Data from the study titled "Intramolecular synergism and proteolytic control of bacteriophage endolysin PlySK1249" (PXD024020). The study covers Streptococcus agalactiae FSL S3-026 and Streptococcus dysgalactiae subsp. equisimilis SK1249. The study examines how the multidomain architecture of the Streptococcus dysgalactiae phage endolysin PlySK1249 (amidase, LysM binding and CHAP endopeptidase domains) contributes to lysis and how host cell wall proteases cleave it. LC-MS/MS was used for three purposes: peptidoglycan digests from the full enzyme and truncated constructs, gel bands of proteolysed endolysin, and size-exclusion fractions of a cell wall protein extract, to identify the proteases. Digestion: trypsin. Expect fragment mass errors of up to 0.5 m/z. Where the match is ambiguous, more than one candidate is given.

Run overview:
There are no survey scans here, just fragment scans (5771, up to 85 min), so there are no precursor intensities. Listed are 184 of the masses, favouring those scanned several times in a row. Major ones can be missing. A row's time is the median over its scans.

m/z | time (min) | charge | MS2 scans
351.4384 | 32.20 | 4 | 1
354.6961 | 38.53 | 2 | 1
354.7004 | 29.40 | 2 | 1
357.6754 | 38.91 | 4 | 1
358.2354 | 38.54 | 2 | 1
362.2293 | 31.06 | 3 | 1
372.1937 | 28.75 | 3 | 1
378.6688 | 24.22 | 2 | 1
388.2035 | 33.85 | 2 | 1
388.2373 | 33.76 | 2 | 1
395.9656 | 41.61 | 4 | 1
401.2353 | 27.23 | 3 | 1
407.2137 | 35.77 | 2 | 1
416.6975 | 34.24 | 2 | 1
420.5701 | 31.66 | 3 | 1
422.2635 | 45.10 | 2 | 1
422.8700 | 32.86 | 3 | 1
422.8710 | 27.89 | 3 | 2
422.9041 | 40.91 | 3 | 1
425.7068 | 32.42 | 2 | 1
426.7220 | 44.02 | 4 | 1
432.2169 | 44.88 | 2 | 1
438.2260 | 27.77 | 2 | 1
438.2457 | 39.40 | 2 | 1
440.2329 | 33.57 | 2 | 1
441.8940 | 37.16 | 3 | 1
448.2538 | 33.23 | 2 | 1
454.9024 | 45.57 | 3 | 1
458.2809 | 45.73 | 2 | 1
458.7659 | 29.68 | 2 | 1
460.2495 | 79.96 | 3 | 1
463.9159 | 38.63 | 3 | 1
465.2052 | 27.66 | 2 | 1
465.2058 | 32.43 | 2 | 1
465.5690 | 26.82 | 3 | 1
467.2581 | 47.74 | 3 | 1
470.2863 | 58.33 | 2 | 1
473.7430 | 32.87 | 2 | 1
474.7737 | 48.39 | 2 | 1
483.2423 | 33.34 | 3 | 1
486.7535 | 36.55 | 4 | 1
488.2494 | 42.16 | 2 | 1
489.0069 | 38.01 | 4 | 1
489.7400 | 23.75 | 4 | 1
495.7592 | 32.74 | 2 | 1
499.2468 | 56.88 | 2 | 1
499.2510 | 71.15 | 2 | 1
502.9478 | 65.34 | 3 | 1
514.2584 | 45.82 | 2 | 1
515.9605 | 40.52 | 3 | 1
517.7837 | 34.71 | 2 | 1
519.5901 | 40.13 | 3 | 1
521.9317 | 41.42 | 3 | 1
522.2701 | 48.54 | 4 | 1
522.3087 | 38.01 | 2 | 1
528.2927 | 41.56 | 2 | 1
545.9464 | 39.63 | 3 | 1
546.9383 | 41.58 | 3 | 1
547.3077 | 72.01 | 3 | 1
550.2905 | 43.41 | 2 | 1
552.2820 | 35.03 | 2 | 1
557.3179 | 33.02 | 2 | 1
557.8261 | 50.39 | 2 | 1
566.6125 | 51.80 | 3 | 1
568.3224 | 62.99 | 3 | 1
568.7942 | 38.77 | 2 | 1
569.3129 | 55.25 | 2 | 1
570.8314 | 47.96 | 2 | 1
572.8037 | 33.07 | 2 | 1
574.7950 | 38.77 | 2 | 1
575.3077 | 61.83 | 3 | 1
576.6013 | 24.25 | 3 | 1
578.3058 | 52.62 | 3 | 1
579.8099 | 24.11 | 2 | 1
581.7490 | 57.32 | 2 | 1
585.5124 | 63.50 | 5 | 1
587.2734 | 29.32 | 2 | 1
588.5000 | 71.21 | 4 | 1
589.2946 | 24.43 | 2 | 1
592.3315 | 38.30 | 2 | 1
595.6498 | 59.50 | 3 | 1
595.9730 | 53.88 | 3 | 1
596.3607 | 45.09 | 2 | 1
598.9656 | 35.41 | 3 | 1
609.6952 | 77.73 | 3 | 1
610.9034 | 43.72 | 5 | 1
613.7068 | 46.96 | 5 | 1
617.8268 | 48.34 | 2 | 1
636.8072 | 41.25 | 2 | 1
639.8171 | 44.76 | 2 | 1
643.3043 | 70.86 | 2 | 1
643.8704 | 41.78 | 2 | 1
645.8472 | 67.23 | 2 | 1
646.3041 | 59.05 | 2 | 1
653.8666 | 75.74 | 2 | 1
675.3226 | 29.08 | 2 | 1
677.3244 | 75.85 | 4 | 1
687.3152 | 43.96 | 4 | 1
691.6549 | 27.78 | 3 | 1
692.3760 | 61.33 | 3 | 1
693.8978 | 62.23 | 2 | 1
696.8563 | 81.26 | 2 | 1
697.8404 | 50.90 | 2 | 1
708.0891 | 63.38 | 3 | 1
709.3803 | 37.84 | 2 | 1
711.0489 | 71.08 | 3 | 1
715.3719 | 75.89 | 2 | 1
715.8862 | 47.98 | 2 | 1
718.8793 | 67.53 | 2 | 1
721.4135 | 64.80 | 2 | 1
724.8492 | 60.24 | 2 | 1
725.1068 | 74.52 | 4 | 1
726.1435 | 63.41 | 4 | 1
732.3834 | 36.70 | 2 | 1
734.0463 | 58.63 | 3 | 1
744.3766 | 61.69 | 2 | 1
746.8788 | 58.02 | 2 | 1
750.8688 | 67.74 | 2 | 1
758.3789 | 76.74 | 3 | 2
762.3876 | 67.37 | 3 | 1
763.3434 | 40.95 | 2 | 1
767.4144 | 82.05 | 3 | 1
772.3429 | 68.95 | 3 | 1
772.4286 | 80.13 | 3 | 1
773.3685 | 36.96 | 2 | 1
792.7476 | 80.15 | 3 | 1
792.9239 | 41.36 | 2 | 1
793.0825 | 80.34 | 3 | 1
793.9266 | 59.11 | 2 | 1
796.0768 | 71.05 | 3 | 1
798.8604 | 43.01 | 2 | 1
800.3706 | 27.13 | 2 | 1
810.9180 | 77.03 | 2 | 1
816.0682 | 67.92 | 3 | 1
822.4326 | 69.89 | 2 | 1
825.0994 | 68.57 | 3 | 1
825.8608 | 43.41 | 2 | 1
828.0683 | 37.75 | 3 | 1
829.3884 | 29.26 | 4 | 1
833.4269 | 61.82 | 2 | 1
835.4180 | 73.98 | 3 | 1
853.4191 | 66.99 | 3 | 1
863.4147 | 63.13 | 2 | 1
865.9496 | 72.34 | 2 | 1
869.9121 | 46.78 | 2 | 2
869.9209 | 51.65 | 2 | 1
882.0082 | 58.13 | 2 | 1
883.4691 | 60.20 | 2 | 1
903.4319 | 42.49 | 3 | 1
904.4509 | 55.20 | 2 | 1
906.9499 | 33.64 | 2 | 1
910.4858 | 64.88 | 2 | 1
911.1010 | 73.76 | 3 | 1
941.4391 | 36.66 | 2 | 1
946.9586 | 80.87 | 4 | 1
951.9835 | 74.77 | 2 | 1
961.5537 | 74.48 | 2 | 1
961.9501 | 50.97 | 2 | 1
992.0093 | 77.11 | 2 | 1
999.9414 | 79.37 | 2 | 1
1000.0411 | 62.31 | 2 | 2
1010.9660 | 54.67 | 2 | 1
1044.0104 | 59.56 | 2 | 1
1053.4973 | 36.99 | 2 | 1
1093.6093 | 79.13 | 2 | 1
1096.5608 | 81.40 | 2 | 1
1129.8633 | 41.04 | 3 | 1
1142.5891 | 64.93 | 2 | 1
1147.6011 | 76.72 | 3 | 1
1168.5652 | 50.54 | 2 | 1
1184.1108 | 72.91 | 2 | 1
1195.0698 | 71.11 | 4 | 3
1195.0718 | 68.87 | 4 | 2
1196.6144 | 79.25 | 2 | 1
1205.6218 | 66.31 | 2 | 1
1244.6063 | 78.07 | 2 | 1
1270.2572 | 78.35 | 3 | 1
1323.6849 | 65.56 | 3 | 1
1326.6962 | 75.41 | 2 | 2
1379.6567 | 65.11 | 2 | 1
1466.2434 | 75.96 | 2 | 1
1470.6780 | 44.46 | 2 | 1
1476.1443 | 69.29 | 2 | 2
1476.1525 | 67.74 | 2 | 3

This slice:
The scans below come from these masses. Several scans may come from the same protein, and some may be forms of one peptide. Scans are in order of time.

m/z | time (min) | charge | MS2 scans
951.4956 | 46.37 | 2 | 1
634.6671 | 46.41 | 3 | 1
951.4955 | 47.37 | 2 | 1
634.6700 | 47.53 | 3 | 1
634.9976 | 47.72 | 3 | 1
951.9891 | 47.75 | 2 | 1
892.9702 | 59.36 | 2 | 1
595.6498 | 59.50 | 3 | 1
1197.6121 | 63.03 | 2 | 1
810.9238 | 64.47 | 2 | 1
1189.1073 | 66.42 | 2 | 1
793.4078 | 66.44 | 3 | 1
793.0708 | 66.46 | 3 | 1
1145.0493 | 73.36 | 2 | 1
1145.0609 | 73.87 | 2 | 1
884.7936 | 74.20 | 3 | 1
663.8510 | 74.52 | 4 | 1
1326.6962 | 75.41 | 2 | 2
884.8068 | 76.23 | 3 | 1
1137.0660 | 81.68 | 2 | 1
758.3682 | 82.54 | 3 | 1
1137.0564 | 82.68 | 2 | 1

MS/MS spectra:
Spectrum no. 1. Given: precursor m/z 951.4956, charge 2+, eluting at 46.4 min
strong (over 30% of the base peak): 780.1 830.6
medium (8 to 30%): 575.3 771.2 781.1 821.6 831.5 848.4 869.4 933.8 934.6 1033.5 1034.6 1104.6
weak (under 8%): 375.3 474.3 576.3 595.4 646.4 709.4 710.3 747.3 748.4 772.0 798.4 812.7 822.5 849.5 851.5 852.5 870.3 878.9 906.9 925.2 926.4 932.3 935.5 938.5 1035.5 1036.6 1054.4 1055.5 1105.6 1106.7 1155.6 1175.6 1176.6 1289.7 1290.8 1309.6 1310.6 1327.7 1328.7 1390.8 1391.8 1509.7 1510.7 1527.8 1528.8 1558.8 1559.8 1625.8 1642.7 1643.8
What each peak is:
- y3, 375.3
- y4, 474.3
- y5, 575.3
- y5 isotope, 576.3
- b6-H2O, 595.4
- y6, 646.4
- b7-H2O, 709.4
- y7, 747.3
- y7 isotope, 748.4
- y16-H2O++, 771.2
- y16++, 780.1
- b8, 798.4
- y17-H2O++, 821.6
- y17++, 830.6
- y8, 848.4
- y8 isotope, 849.5
- b9-H2O, 851.5
- b9, 869.4
- b9 isotope, 870.3
- b10, 926.4
- y10, 1033.5
- y10 isotope, 1034.6
- b11, 1054.4
- b11 isotope, 1055.5
- y11, 1104.6
- y11 isotope, 1105.6
- b12, 1155.6
- y12, 1175.6
- y12 isotope, 1176.6
- y13, 1289.7
- y13 isotope, 1290.8
- b14-H2O, 1309.6
- b14-NH3, 1310.6
- b14, 1327.7
- b14 isotope, 1328.7
- y14, 1390.8
- y14 isotope, 1391.8
- b16-H2O, 1509.7
- b16-NH3, 1510.7
- b16, 1527.8
- b16 isotope, 1528.8
- y16, 1558.8
- y16 isotope, 1559.8
- b17-NH3, 1625.8
- b17, 1642.7
- b17 isotope, 1643.8
Top hit: IETPATNAAGQTTATVDLK
Probability: 0.99
Next best: none found
Source protein: LysM domain-containing protein (gbs0031, Q8E7W4)

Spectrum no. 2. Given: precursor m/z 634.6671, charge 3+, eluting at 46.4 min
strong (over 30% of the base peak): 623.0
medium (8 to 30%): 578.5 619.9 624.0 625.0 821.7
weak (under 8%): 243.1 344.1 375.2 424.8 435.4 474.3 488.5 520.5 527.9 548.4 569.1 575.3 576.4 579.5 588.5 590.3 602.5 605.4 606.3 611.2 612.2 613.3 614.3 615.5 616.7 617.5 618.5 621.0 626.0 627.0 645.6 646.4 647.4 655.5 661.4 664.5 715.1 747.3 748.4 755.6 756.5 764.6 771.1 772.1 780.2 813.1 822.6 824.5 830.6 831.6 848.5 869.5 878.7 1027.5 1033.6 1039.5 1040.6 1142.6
The same neutral mass as scan 1, in a different charge state and at about the same time. Shared peaks include scan 1's b9, y3, y4, y5, y6, y7, y8 and y10.
What each peak is:
- b2, 243.1
- b3, 344.1
- y3, 375.2
- b9++, 435.4
- y4, 474.3
- b11++, 527.9
- y5, 575.3
- y5 isotope, 576.4
- b12++, 578.5
- y12++, 588.5
- b6, 613.3
- b13-H2O++, 619.9
- y6, 646.4
- y6 isotope, 647.4
- y7, 747.3
- y7 isotope, 748.4
- y17-H2O++ or b17++, 821.7
- y8, 848.5
- b9, 869.5
- y10, 1033.6
Top hit: IETPATNAAGQTTATVDLK
Probability: 0.99
Next best: none found
Source protein: LysM domain-containing protein (gbs0031, Q8E7W4)

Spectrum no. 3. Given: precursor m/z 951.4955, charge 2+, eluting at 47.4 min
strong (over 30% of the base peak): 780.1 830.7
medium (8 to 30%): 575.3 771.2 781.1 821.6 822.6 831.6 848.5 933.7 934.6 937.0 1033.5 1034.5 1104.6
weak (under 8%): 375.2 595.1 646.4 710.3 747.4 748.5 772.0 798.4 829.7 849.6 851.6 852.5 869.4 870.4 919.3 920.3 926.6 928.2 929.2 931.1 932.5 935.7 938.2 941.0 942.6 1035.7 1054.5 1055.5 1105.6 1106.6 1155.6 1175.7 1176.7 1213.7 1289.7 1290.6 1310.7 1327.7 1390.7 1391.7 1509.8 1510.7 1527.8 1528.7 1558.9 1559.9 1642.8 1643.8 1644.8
The same precursor as scan 1. Shared peaks include scan 1's y10, y11, y12, y13, y14, y16, y16++ and y17++.
What each peak is:
- y3, 375.2
- y5, 575.3
- y6, 646.4
- b7-NH3, 710.3
- y7, 747.4
- y16-H2O++, 771.2
- y16++, 780.1
- b8, 798.4
- y17-H2O++, 821.6
- y17++, 830.7
- y8, 848.5
- y8 isotope, 849.6
- b9, 869.4
- b9 isotope, 870.4
- b10, 926.6
- precursor-H2O++, 942.6
- y10, 1033.5
- y10 isotope, 1034.5
- b11, 1054.5
- y11, 1104.6
- y11 isotope, 1105.6
- b12, 1155.6
- y12, 1175.7
- y12 isotope, 1176.7
- y13, 1289.7
- y13 isotope, 1290.6
- b14-NH3, 1310.7
- b14, 1327.7
- y14, 1390.7
- b16-H2O, 1509.8
- b16, 1527.8
- b16 isotope, 1528.7
- y16, 1558.9
- y16 isotope, 1559.9
Top hit: IETPATNAAGQTTATVDLK
Probability: 0.99
Next best: none found
Source protein: LysM domain-containing protein (gbs0031, Q8E7W4)

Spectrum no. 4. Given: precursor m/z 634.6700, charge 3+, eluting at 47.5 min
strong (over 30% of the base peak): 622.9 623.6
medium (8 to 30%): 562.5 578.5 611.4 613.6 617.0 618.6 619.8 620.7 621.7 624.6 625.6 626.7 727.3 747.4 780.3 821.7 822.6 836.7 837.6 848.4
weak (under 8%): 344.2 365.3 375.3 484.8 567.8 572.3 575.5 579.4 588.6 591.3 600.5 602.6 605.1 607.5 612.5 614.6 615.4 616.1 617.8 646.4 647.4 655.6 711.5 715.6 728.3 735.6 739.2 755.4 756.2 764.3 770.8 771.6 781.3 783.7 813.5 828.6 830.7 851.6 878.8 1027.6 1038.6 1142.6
Same precursor as scan 2. Shared peaks include scan 2's b3, b12++, y3, y6, y7 and y8.
What each peak is:
- b3, 344.2
- y3, 375.3
- b12++, 578.5
- b13-H2O++, 619.8
- y6, 646.4
- y6 isotope, 647.4
- b7, 727.3
- b7 isotope, 728.3
- y7, 747.4
- b8-H2O or y16++, 780.3
- y8, 848.4
Top hit: IETPATNAAGQTTATVDLK
Probability: 0.99
Next best: none found
Source protein: LysM domain-containing protein (gbs0031, Q8E7W4)

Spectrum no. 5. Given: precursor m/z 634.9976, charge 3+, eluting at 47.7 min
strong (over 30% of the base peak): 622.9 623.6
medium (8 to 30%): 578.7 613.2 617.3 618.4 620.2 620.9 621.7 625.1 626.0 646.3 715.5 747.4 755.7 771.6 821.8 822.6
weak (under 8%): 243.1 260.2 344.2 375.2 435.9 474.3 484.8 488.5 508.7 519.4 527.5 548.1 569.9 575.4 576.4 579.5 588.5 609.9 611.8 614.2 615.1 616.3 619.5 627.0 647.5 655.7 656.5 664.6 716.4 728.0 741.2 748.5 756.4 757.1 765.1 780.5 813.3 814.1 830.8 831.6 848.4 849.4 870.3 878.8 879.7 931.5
Against scan 4, this peptide measures about 0.98 Da heavier. Recurring here: that scan's b3, b12++, y3, y6, y7 and y8.
What each peak is:
- b2, 243.1
- y2, 260.2
- b3, 344.2
- y3, 375.2
- y4, 474.3
- y5, 575.4
- y5 isotope, 576.4
- b12++, 578.7
- y12++, 588.5
- b6, 613.2
- b6 isotope, 614.2
- b13-H2O++, 620.2
- y6, 646.3
- y6 isotope, 647.5
- b15++, 715.5
- y7, 747.4
- y7 isotope, 748.5
- y16-H2O++, 771.6
- y16++, 780.5
- y8, 848.4
- y8 isotope, 849.4
Top hit: IETPATN[+0.9840]AAGQTTATVDLK
Probability: 0.95
Next best: none found
Source protein: LysM domain-containing protein (gbs0031, Q8E7W4)

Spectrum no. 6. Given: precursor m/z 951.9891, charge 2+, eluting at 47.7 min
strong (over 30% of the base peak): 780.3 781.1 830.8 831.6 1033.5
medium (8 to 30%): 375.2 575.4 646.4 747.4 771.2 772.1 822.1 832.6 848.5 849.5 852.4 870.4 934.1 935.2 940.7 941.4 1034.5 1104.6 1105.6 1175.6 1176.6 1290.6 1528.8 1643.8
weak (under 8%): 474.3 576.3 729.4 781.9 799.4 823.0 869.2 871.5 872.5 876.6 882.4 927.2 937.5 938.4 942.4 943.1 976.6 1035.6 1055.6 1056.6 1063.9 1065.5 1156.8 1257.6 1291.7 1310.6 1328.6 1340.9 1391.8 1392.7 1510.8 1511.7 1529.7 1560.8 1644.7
The same neutral mass as scan 5, at another charge and at about the same time. The peaks in common include that scan's y3, y4, y5, y6, y7, y8 and y16++.
What each peak is:
- y3, 375.2
- y4, 474.3
- y5, 575.4
- y5 isotope, 576.3
- y6, 646.4
- y7-H2O, 729.4
- y7, 747.4
- y16++, 780.3
- b8, 799.4
- y17-H2O++, 822.1
- y17++, 830.8
- y8, 848.5
- y8 isotope, 849.5
- b9-H2O, 852.4
- b9, 870.4
- b9 isotope, 871.5
- precursor-H2O++, 943.1
- y9, 976.6
- y10, 1033.5
- y10 isotope, 1034.5
- b11, 1055.6
- b11 isotope, 1056.6
- y11, 1104.6
- y11 isotope, 1105.6
- y12, 1175.6
- y12 isotope, 1176.6
- b13, 1257.6
- y13, 1290.6
- y13 isotope, 1291.7
- b14-H2O, 1310.6
- b14, 1328.6
- y14, 1391.8
- y14 isotope, 1392.7
- b16-H2O, 1510.8
- b16, 1528.8
- b16 isotope, 1529.7
- b17, 1643.8
- b17 isotope, 1644.7
Top hit: IETPATN[+0.9840]AAGQTTATVDLK
Probability: 0.98
Next best: none found
Source protein: LysM domain-containing protein (gbs0031, Q8E7W4)

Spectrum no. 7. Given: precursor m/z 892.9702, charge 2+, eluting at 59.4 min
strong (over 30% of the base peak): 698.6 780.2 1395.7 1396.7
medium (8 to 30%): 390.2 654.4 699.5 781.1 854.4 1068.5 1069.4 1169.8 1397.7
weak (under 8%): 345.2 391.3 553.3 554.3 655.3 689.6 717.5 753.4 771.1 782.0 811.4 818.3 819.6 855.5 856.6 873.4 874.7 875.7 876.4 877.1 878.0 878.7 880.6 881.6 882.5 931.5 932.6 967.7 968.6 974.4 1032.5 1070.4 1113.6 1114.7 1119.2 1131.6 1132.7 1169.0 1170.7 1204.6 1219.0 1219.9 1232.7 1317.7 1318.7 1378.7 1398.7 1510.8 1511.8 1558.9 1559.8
What each peak is:
- y3 or b3, 390.2
- y4, 553.3
- y4 isotope, 554.3
- y5, 654.4
- y5 isotope, 655.3
- y12++, 698.6
- b6, 717.5
- y6, 753.4
- y13++, 780.2
- b7, 818.3
- y7, 854.4
- y7 isotope, 855.5
- b8, 931.5
- b8 isotope, 932.6
- b9, 1032.5
- y9, 1068.5
- y9 isotope, 1069.4
- b10-H2O, 1113.6
- b10-H2O isotope, 1114.7
- b10, 1131.6
- b10 isotope, 1132.7
- b11, 1232.7
- y12-NH3, 1378.7
- y12, 1395.7
- y12 isotope, 1396.7
- b13, 1510.8
- b13 isotope, 1511.8
- y13, 1558.9
- y13 isotope, 1559.8
Top hit: LIYPETTLTVTYDQK
Probability: 0.99
Next best: none found
Source protein: LysM domain-containing protein (gbs0031, Q8E7W4)

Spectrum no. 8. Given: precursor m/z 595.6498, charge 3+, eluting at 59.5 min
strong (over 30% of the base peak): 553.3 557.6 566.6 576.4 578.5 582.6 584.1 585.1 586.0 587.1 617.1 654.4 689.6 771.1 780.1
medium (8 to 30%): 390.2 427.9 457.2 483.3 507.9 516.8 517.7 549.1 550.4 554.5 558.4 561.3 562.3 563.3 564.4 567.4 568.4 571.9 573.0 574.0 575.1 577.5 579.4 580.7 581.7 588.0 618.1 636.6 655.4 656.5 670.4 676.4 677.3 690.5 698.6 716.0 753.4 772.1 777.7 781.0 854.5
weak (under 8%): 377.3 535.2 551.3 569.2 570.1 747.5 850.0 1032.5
Same neutral mass as scan 7, at another charge and at about the same time. The peaks in common include that scan's b9, y4, y5, y6, y7 and y13++.
What each peak is:
- y6++, 377.3
- y3 or b3, 390.2
- y7++, 427.9
- b9++, 516.8
- y4, 553.3
- y4 isotope, 554.5
- b10-H2O++, 557.6
- b10++, 566.6
- b11++, 617.1
- y5, 654.4
- y5 isotope, 655.4
- b12-H2O++ or y12-H2O++, 689.6
- y12++ or b12++, 698.6
- y6, 753.4
- y13++, 780.1
- y7, 854.5
- b9, 1032.5
Top hit: LIYPETTLTVTYDQK
Probability: 0.99
Next best: none found
Source protein: LysM domain-containing protein (gbs0031, Q8E7W4)

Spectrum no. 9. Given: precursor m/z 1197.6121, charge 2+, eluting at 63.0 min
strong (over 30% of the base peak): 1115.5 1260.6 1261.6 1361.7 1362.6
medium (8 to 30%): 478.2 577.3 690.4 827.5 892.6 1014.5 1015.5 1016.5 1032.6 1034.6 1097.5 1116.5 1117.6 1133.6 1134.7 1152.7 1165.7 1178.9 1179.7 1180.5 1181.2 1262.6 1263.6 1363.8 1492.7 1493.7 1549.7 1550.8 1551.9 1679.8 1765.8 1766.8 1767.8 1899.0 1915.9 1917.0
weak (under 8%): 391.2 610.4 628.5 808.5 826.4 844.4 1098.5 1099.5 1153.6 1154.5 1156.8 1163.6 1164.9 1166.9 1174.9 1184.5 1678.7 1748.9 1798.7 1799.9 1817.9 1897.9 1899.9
What each peak is:
- y3, 391.2
- y4, 478.2
- y5, 577.3
- b6-H2O, 610.4
- b6, 628.5
- y6, 690.4
- b8-H2O, 826.4
- b8-NH3, 827.5
- b8, 844.4
- y8, 892.6
- b10-H2O, 1014.5
- b10, 1032.6
- y10, 1034.6
- b11-H2O, 1115.5
- b11, 1133.6
- b11 isotope, 1134.7
- y11, 1163.6
- y12, 1260.6
- y12 isotope, 1261.6
- y13, 1361.7
- y13 isotope, 1362.6
- y14, 1492.7
- y14 isotope, 1493.7
- y15, 1549.7
- y15 isotope, 1550.8
- y16, 1678.7
- y16 isotope, 1679.8
- y17-NH3, 1748.9
- y17, 1765.8
- y17 isotope, 1766.8
- b19-H2O, 1897.9
- b19-NH3, 1899.0
- b19-NH3 isotope, 1899.9
- b19, 1915.9
- b19 isotope, 1917.0
Top hit: VSLNTISEGMTPEAATTIVSPM[+15.9949]K via the M+1 peak
Probability: 0.90
Next best: none found
Source protein: LysM domain-containing protein (gbs0031, Q8E7W4)

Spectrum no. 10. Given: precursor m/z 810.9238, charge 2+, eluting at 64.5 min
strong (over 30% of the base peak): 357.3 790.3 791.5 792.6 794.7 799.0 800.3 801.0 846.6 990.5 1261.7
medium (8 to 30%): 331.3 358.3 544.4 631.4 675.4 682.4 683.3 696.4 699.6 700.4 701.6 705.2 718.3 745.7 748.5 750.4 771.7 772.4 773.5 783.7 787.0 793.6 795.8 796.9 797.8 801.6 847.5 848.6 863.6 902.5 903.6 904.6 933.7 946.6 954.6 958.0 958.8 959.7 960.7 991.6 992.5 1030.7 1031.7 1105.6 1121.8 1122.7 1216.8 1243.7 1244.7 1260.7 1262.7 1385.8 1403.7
What each peak is:
- y3, 331.3
- y5, 544.4
- b6, 631.4
- y6, 675.4
- b7-H2O, 700.4
- b7-H2O isotope, 701.6
- y13++, 705.2
- b7, 718.3
- y7-H2O, 772.4
- y7, 790.3
- y8, 903.6
- y8 isotope, 904.6
- b9, 946.6
- y9, 990.5
- y9 isotope, 991.6
- y10, 1121.8
- y10 isotope, 1122.7
- b13-H2O, 1385.8
- b13, 1403.7
Top hit: VISEAMSIDMNVLAK
Probability: 0.99
Next best: none found
Source protein: LysM domain-containing protein (gbs0031, Q8E7W4)

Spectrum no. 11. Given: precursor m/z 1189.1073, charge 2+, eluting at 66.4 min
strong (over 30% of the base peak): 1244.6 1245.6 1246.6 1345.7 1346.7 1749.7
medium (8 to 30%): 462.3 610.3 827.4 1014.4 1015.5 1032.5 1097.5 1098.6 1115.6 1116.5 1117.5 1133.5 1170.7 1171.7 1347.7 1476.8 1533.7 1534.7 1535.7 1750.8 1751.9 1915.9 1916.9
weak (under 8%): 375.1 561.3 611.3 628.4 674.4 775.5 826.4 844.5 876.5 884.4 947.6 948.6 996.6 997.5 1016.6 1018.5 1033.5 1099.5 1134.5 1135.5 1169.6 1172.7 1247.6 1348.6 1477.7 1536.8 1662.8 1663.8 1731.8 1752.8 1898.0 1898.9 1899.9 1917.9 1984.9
What each peak is:
- y3, 375.1
- y4, 462.3
- y5, 561.3
- b6-H2O, 610.3
- b6, 628.4
- y6, 674.4
- y7, 775.5
- b8-H2O, 826.4
- b8-NH3, 827.4
- b8, 844.5
- y8, 876.5
- b9-NH3, 884.4
- y9, 947.6
- y9 isotope, 948.6
- b10-H2O, 1014.4
- b10-NH3, 1015.5
- b10-NH3 isotope, 1016.6
- y10, 1018.5
- b10, 1032.5
- b10 isotope, 1033.5
- b11-H2O, 1115.6
- b11, 1133.5
- b11 isotope, 1134.5
- y12, 1244.6
- y12 isotope, 1245.6
- y13, 1345.7
- y13 isotope, 1346.7
- y14, 1476.8
- y14 isotope, 1477.7
- y15, 1533.7
- y15 isotope, 1534.7
- y16, 1662.8
- y16 isotope, 1663.8
- y17-H2O, 1731.8
- y17, 1749.7
- y17 isotope, 1750.8
- b19-H2O, 1898.0
- b19, 1915.9
- b19 isotope, 1916.9
- b20-H2O, 1984.9
Top hit: VSLNTISEGMTPEAATTIVSPMK
Probability: 0.99
Next best: none found
Source protein: LysM domain-containing protein (gbs0031, Q8E7W4)

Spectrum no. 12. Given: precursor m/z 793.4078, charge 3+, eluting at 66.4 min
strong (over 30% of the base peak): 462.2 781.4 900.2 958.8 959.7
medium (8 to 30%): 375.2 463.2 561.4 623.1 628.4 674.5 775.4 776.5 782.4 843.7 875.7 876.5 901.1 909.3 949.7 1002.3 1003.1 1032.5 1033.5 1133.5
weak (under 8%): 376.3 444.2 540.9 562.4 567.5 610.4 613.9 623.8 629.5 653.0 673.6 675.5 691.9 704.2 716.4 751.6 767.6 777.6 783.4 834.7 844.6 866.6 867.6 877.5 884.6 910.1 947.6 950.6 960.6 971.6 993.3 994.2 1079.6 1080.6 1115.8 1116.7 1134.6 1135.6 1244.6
What each peak is:
- y3, 375.2
- y3 isotope, 376.3
- y4-H2O, 444.2
- y4, 462.2
- y4 isotope, 463.2
- y5, 561.4
- y5 isotope, 562.4
- b11++, 567.5
- b6-H2O, 610.4
- y12++, 623.1
- b6, 628.4
- b6 isotope, 629.5
- y6, 674.5
- y6 isotope, 675.5
- y15++, 767.6
- y7, 775.4
- b17-H2O++, 843.7
- y17++, 875.7
- y8, 876.5
- y8 isotope, 877.5
- b18-H2O++, 900.2
- b18++, 909.3
- y9, 947.6
- b19-H2O++, 949.7
- b19++, 958.8
- b20++, 1002.3
- b10, 1032.5
- b10 isotope, 1033.5
- b11, 1133.5
- b11 isotope, 1134.6
- y12, 1244.6
Top hit: VSLNTISEGMTPEAATTIVSPMK via the M+1 peak
Probability: 0.99
Next best: none found
Source protein: LysM domain-containing protein (gbs0031, Q8E7W4)

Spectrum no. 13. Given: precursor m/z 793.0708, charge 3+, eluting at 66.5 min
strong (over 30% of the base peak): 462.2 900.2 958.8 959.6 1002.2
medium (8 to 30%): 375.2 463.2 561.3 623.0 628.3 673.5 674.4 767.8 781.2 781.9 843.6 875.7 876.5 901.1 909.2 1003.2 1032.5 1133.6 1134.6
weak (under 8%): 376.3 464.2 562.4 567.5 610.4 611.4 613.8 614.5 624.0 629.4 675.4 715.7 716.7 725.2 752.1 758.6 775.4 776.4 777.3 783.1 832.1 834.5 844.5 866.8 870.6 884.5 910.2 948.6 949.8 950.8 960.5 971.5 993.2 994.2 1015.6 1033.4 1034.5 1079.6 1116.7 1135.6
Same neutral mass as scan 11, in a different charge state and at about the same time. Recurring here: scan 11's b10, b11, y3, y4, y5, y6, y7 and y8.
What each peak is:
- y3, 375.2
- y3 isotope, 376.3
- y4, 462.2
- y4 isotope, 463.2
- y5, 561.3
- y5 isotope, 562.4
- b6-H2O, 610.4
- y12++, 623.0
- b6, 628.3
- b6 isotope, 629.4
- y13++, 673.5
- y6, 674.4
- y6 isotope, 675.4
- y15++, 767.8
- y7, 775.4
- y7 isotope, 776.4
- y16++, 832.1
- b17-H2O++, 843.6
- y17++, 875.7
- y8, 876.5
- b9-NH3, 884.5
- b18-H2O++, 900.2
- b18++, 909.2
- b19++, 958.8
- b20++, 1002.2
- b10, 1032.5
- b10 isotope, 1033.4
- b11, 1133.6
Top hit: VSLNTISEGMTPEAATTIVSPMK
Probability: 0.99
Next best: none found
Source protein: LysM domain-containing protein (gbs0031, Q8E7W4)

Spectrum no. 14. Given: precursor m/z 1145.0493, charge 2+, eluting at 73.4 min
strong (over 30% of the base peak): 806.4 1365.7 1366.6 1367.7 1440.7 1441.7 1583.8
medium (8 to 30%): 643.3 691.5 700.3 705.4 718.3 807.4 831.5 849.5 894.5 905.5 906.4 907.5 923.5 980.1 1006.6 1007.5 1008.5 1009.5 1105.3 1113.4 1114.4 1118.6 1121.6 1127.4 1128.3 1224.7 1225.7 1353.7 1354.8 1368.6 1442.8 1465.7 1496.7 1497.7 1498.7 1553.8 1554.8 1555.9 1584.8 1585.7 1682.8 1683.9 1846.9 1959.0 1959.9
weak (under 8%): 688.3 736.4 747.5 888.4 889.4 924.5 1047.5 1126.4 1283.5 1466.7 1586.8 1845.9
What each peak is:
- y6, 691.5
- b7-H2O, 718.3
- b7, 736.4
- y7, 806.4
- y7 isotope, 807.4
- b8-H2O, 831.5
- b8, 849.5
- y9, 1006.6
- y9 isotope, 1007.5
- b10-H2O, 1047.5
- b11-H2O, 1118.6
- y11, 1224.7
- y11 isotope, 1225.7
- b12, 1283.5
- y12, 1353.7
- y12 isotope, 1354.8
- y13, 1440.7
- y13 isotope, 1441.7
- b14-H2O, 1465.7
- b14-H2O isotope, 1466.7
- y14, 1553.8
- y14 isotope, 1554.8
- b18, 1959.0
- b18 isotope, 1959.9
Top hit: YGDTLSVISEAM[+15.9949]SIDM[+15.9949]NVLAK
Probability: 0.90
Next best: none found
Source protein: LysM domain-containing protein (gbs0031, Q8E7W4)

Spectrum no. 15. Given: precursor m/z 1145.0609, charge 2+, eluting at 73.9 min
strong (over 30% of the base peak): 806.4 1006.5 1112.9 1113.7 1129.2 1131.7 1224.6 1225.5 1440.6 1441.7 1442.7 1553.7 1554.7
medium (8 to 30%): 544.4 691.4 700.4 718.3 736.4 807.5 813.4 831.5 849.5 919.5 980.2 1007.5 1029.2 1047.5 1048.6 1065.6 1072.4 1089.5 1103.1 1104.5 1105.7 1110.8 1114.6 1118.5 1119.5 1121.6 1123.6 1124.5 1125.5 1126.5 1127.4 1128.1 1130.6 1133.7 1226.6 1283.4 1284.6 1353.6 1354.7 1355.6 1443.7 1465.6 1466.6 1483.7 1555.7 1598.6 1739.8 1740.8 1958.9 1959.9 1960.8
Same precursor as scan 14. The peaks in common include that scan's b18, y6, y7, y9, y11, y12, y13 and y14.
What each peak is:
- y5, 544.4
- y6, 691.4
- b7-H2O, 718.3
- b7, 736.4
- y7, 806.4
- y7 isotope, 807.5
- b8-H2O, 831.5
- b8, 849.5
- y8, 919.5
- y9, 1006.5
- y9 isotope, 1007.5
- b10-H2O, 1047.5
- b10-H2O isotope, 1048.6
- b10, 1065.6
- b11-H2O, 1118.5
- b11-H2O isotope, 1119.5
- y11, 1224.6
- y11 isotope, 1225.5
- b12, 1283.4
- b12 isotope, 1284.6
- y12, 1353.6
- y12 isotope, 1354.7
- y13, 1440.6
- y13 isotope, 1441.7
- b14-H2O, 1465.6
- b14-H2O isotope, 1466.6
- b14, 1483.7
- y14, 1553.7
- y14 isotope, 1554.7
- b15, 1598.6
- y16, 1739.8
- y16 isotope, 1740.8
- b18, 1958.9
- b18 isotope, 1959.9
Top hit: YGDTLSVISEAM[+15.9949]SIDM[+15.9949]NVLAK
Probability: 0.99
Next best: none found
Source protein: LysM domain-containing protein (gbs0031, Q8E7W4)

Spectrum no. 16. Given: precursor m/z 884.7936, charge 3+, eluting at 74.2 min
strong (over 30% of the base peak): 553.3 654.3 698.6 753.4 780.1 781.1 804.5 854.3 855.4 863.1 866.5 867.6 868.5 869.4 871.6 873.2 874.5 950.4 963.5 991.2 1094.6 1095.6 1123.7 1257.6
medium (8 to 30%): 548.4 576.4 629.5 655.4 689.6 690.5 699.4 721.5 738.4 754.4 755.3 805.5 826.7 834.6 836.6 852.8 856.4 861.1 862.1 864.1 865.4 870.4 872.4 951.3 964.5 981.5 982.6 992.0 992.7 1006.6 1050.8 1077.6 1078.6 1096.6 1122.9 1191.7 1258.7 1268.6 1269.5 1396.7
Relative to scan 8, the neutral mass is about 867.43 Da heavier. The peaks in common include scan 8's y4, y5, y6 and y13++. Moved by the same mass, divided by the ion's charge: that scan's b11++ to 1050.8 (b19++ here).
What each peak is:
- y4, 553.3
- b11++, 629.5
- y5, 654.3
- y5 isotope, 655.4
- y12++, 698.6
- y6, 753.4
- y13++, 780.1
- b15-H2O++, 834.6
- y14++, 836.6
- b8, 868.5
- b17++ or y16++, 950.4
- b9-H2O, 963.5
- b9, 981.5
- b18-H2O++, 991.2
- y17++, 1006.6
- b19++, 1050.8
- b10-NH3, 1077.6
- b10, 1094.6
- b10 isotope, 1095.6
- b11, 1257.6
- b11 isotope, 1258.7
Top hit: INNIADINLIYPETTLTVTYDQK
Probability: 0.90
Next best: none found
Source protein: LysM domain-containing protein (gbs0031, Q8E7W4)

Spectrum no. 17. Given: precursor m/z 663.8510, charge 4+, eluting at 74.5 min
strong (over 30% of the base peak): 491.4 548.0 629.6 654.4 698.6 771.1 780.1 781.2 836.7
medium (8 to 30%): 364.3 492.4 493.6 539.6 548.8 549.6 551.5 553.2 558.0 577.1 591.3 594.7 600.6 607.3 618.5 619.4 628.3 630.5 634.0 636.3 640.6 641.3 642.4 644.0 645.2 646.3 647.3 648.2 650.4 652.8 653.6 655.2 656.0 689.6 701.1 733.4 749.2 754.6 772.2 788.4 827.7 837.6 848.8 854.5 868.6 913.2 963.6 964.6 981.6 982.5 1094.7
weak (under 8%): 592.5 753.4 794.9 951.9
The same neutral mass as scan 16, at another charge and at about the same time. Recurring here: that scan's b10, b11++, y4, y5, y6, y12++, y13++ and y14++.
What each peak is:
- b9++, 491.4
- b10++, 548.0
- y4, 553.2
- b11++, 629.6
- y5-H2O, 636.3
- b6, 641.3
- y5, 654.4
- y5 isotope, 655.2
- y12++, 698.6
- y6, 753.4
- b7, 754.6
- y13-H2O++, 771.1
- y13++, 780.1
- y14++, 836.7
- y7, 854.5
- b8, 868.6
- b9-H2O, 963.6
- b9-H2O isotope, 964.6
- b9, 981.6
- b9 isotope, 982.5
- b10, 1094.7
Top hit: INNIADINLIYPETTLTVTYDQK
Probability: 0.90
Next best: none found
Source protein: LysM domain-containing protein (gbs0031, Q8E7W4)

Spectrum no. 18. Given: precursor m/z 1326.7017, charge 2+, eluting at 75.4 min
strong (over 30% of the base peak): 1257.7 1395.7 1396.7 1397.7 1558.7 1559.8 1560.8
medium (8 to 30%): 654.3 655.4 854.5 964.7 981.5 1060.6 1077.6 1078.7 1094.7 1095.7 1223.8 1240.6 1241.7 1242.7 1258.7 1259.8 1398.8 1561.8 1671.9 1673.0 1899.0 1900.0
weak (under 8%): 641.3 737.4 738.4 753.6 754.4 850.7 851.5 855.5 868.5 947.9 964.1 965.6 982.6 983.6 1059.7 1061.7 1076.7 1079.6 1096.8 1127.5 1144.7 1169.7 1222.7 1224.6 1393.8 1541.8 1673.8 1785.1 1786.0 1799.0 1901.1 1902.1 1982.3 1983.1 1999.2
The same neutral mass as scan 17, at another charge. Shared peaks include that scan's b6, b7, b8, b9, b10, y5, y6 and y7.
What each peak is:
- b6, 641.3
- y5, 654.3
- y5 isotope, 655.4
- b7-NH3, 737.4
- b7-NH3 isotope, 738.4
- y6, 753.6
- b7, 754.4
- b8-NH3, 851.5
- y7, 854.5
- y7 isotope, 855.5
- b8, 868.5
- b9, 981.5
- b9 isotope, 982.6
- b10-H2O, 1076.7
- b10-NH3, 1077.6
- b10-NH3 isotope, 1078.7
- b10, 1094.7
- b10 isotope, 1095.7
- y10, 1169.7
- b11-NH3, 1240.6
- b11-NH3 isotope, 1241.7
- b11, 1257.7
- b11 isotope, 1258.7
- y12, 1395.7
- y12 isotope, 1396.7
- y13-NH3, 1541.8
- y13, 1558.7
- y13 isotope, 1559.8
- y14, 1671.9
- y14 isotope, 1673.0
- y15, 1785.1
- y15 isotope, 1786.0
- b16, 1799.0
- y16, 1899.0
- b17, 1900.0
- b17 isotope, 1901.1
- b18, 1999.2
Top hit: INNIADINLIYPETTLTVTYDQK
Probability: 0.90
Next best: none found
Source protein: LysM domain-containing protein (gbs0031, Q8E7W4)

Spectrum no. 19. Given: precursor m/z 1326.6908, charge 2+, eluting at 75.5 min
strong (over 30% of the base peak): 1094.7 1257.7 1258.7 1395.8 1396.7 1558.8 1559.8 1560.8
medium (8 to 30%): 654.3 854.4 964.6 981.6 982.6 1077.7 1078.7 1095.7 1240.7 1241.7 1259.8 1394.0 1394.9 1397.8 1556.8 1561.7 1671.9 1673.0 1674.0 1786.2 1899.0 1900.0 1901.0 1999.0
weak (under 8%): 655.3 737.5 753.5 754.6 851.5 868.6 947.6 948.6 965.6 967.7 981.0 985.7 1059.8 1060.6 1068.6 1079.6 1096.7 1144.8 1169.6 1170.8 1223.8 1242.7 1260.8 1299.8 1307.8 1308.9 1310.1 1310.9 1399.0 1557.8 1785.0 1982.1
The same neutral mass as scan 17, in a different charge state. Recurring here: scan 17's b8, b9, b10, y5, y6 and y7.
What each peak is:
- y5, 654.3
- y5 isotope, 655.3
- b7-NH3, 737.5
- y6, 753.5
- b8-NH3, 851.5
- y7, 854.4
- b8, 868.6
- b9-NH3, 964.6
- b9-NH3 isotope, 965.6
- y8, 967.7
- b9, 981.6
- b9 isotope, 982.6
- y9, 1068.6
- b10-NH3, 1077.7
- b10-NH3 isotope, 1078.7
- b10, 1094.7
- b10 isotope, 1095.7
- y10, 1169.6
- b11-NH3, 1240.7
- b11-NH3 isotope, 1241.7
- b11, 1257.7
- b11 isotope, 1258.7
- y12, 1395.8
- y12 isotope, 1396.7
- a14, 1556.8
- y13, 1558.8
- y13 isotope, 1559.8
- y14, 1671.9
- y14 isotope, 1673.0
- y15, 1785.0
- y15 isotope, 1786.2
- y16, 1899.0
- b17, 1900.0
- b17 isotope, 1901.0
- b18-NH3, 1982.1
- b18, 1999.0
Top hit: INNIADINLIYPETTLTVTYDQK
Probability: 0.99
Next best: none found
Source protein: LysM domain-containing protein (gbs0031, Q8E7W4)

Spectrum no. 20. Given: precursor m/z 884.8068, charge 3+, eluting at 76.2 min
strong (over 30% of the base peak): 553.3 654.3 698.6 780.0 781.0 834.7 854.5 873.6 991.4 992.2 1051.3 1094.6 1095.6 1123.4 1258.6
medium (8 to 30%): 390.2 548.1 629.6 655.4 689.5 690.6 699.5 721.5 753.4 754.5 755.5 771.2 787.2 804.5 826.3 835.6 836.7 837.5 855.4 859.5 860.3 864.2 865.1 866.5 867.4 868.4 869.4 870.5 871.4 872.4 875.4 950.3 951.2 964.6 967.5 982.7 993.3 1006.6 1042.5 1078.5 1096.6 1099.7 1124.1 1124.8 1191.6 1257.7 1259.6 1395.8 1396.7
Same neutral mass as scan 18, in a different charge state. Recurring here: scan 18's b8, b10, b11, y5, y6, y7 and y12.
What each peak is:
- y3, 390.2
- y4, 553.3
- b11++, 629.6
- y5, 654.3
- y5 isotope, 655.4
- y12-H2O++, 689.5
- y12++, 698.6
- y6, 753.4
- y13++, 780.0
- b15-H2O++, 834.7
- y14++, 836.7
- y7, 854.5
- y7 isotope, 855.4
- b8, 868.4
- b8 isotope, 869.4
- b9-NH3, 964.6
- y8, 967.5
- y17++, 1006.6
- b10, 1094.6
- y19++, 1099.7
- b20-H2O++, 1123.4
- b11, 1257.7
- y12, 1395.8
- y12 isotope, 1396.7
Top hit: INNIADINLIYPETTLTVTYDQK
Probability: 0.90
Next best: none found
Source protein: LysM domain-containing protein (gbs0031, Q8E7W4)

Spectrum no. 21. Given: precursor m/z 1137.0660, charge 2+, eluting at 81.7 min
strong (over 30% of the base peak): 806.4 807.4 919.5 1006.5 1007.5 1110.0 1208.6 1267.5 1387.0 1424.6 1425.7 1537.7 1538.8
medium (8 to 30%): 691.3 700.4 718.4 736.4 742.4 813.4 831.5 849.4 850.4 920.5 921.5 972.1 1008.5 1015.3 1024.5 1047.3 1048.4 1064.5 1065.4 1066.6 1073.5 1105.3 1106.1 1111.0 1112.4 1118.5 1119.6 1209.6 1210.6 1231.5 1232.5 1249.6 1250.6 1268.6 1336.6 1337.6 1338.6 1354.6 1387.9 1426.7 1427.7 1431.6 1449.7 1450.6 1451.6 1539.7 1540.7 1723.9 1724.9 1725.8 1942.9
Compared with scan 14, the neutral mass is about 15.97 Da lighter. Recurring here: scan 14's b7, b8, y6, y7 and y9. Moved by the same mass: scan 14's b12 to 1267.5, b18 to 1942.9, y11 to 1208.6, y12 to 1337.6, y13 to 1424.6.
What each peak is:
- y6, 691.3
- b7, 736.4
- y7, 806.4
- y7 isotope, 807.4
- b8, 849.4
- b8 isotope, 850.4
- y8, 919.5
- y8 isotope, 920.5
- y9, 1006.5
- y9 isotope, 1007.5
- b10, 1065.4
- b11-H2O, 1118.5
- y11, 1208.6
- y11 isotope, 1209.6
- b12-H2O, 1249.6
- b12-H2O isotope, 1250.6
- b12, 1267.5
- b12 isotope, 1268.6
- b13-H2O, 1336.6
- y12, 1337.6
- y12 isotope, 1338.6
- b13, 1354.6
- y13, 1424.6
- y13 isotope, 1425.7
- b14-H2O, 1449.7
- b14-H2O isotope, 1450.6
- y14, 1537.7
- y14 isotope, 1538.8
- y16, 1723.9
- y16 isotope, 1724.9
- b18, 1942.9
Top hit: YGDTLSVISEAMSIDM[+15.9949]NVLAK
Probability: 0.90
Next best: none found
Source protein: LysM domain-containing protein (gbs0031, Q8E7W4)

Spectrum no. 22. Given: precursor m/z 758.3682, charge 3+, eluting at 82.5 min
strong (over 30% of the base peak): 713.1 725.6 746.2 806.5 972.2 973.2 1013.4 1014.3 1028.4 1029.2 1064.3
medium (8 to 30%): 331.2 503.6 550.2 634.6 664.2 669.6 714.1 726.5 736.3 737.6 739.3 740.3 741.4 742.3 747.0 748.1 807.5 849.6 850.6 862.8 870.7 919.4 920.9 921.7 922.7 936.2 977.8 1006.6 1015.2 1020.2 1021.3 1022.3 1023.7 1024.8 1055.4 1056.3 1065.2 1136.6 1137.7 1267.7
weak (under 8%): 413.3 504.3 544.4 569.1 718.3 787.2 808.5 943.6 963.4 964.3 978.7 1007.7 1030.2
The same neutral mass as scan 21, in a different charge state. Recurring here: that scan's b7, b8, b12, y7 and y9.
What each peak is:
- y3, 331.2
- y4-NH3, 413.3
- y5, 544.4
- b5, 550.2
- b12++, 634.6
- y12++, 669.6
- y13++, 713.1
- b7-H2O, 718.3
- b14-H2O++, 725.6
- b7, 736.3
- y7, 806.5
- y7 isotope, 807.5
- b8, 849.6
- b8 isotope, 850.6
- y16++, 862.8
- y8 or y17++, 919.4
- b18++, 972.2
- y9, 1006.6
- y9 isotope, 1007.7
- b19++, 1028.4
- b20++, 1064.3
- b11, 1136.6
- b12, 1267.7
Top hit: YGDTLSVISEAMSIDM[+15.9949]NVLAK
Probability: 0.90
Next best: none found
Source protein: LysM domain-containing protein (gbs0031, Q8E7W4)

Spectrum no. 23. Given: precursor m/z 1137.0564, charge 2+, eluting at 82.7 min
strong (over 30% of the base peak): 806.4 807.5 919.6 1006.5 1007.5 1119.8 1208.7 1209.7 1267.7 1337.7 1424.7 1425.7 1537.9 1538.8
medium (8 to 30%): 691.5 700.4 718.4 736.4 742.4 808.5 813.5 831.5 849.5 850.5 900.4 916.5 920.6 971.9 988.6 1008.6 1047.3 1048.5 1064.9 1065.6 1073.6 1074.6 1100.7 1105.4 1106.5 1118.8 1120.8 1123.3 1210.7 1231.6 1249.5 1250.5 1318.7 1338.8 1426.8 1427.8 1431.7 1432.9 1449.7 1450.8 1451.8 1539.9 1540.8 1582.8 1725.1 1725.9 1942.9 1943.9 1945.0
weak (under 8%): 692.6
The same neutral mass as scan 22, at another charge and at about the same time. Shared peaks include that scan's b7, b8, b12, y7 and y9.
What each peak is:
- y6, 691.5
- b7-H2O, 718.4
- b7, 736.4
- y7, 806.4
- y7 isotope, 807.5
- b8-H2O, 831.5
- b8, 849.5
- b8 isotope, 850.5
- y8, 919.6
- y8 isotope, 920.6
- y9-H2O, 988.6
- y9, 1006.5
- y9 isotope, 1007.5
- b10, 1065.6
- y11, 1208.7
- y11 isotope, 1209.7
- b12, 1267.7
- y12, 1337.7
- y12 isotope, 1338.8
- y13, 1424.7
- y13 isotope, 1425.7
- b14-H2O, 1449.7
- b14-H2O isotope, 1450.8
- y14, 1537.9
- y14 isotope, 1538.8
- b15, 1582.8
- b18, 1942.9
- b18 isotope, 1943.9
Top hit: YGDTLSVISEAMSIDM[+15.9949]NVLAK
Probability: 0.90
Next best: none found
Source protein: LysM domain-containing protein (gbs0031, Q8E7W4)

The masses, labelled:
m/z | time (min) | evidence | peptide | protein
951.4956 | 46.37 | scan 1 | IETPATNAAGQTTATVDLK | LysM domain-containing protein (Q8E7W4)
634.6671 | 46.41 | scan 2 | IETPATNAAGQTTATVDLK | LysM domain-containing protein (Q8E7W4)
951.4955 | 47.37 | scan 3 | IETPATNAAGQTTATVDLK | LysM domain-containing protein (Q8E7W4)
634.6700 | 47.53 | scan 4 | IETPATNAAGQTTATVDLK | LysM domain-containing protein (Q8E7W4)
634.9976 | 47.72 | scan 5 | IETPATN[+0.9840]AAGQTTATVDLK | LysM domain-containing protein (Q8E7W4)
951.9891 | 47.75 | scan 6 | IETPATN[+0.9840]AAGQTTATVDLK | LysM domain-containing protein (Q8E7W4)
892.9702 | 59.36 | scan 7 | LIYPETTLTVTYDQK | LysM domain-containing protein (Q8E7W4)
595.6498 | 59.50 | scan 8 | LIYPETTLTVTYDQK | LysM domain-containing protein (Q8E7W4)
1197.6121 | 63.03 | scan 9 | VSLNTISEGMTPEAATTIVSPM[+15.9949]K via the M+1 peak | LysM domain-containing protein (Q8E7W4)
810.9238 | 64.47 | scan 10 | VISEAMSIDMNVLAK | LysM domain-containing protein (Q8E7W4)
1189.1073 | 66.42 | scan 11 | VSLNTISEGMTPEAATTIVSPMK | LysM domain-containing protein (Q8E7W4)
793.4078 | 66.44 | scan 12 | VSLNTISEGMTPEAATTIVSPMK via the M+1 peak | LysM domain-containing protein (Q8E7W4)
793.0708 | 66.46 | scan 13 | VSLNTISEGMTPEAATTIVSPMK | LysM domain-containing protein (Q8E7W4)
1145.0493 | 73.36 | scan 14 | YGDTLSVISEAM[+15.9949]SIDM[+15.9949]NVLAK | LysM domain-containing protein (Q8E7W4)
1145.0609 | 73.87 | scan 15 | YGDTLSVISEAM[+15.9949]SIDM[+15.9949]NVLAK | LysM domain-containing protein (Q8E7W4)
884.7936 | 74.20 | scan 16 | INNIADINLIYPETTLTVTYDQK | LysM domain-containing protein (Q8E7W4)
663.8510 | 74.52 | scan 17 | INNIADINLIYPETTLTVTYDQK | LysM domain-containing protein (Q8E7W4)
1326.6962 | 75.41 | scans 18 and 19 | INNIADINLIYPETTLTVTYDQK | LysM domain-containing protein (Q8E7W4)
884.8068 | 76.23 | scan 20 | INNIADINLIYPETTLTVTYDQK | LysM domain-containing protein (Q8E7W4)
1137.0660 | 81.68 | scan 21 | YGDTLSVISEAMSIDM[+15.9949]NVLAK | LysM domain-containing protein (Q8E7W4)
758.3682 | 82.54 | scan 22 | YGDTLSVISEAMSIDM[+15.9949]NVLAK | LysM domain-containing protein (Q8E7W4)
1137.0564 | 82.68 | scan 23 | YGDTLSVISEAMSIDM[+15.9949]NVLAK | LysM domain-containing protein (Q8E7W4)

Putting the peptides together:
- Scans 1, 2, 3, 4, 5, 6, 7, 8, 9, 10, 11, 12, 13, 14, 15, 16, 17, 18, 19, 20, 21, 22 and 23: 6 peptides of LysM domain-containing protein (gbs0031, Q8E7W4). These scans cover residues 57-100, 109-127 and 138-160 of its 434 residues.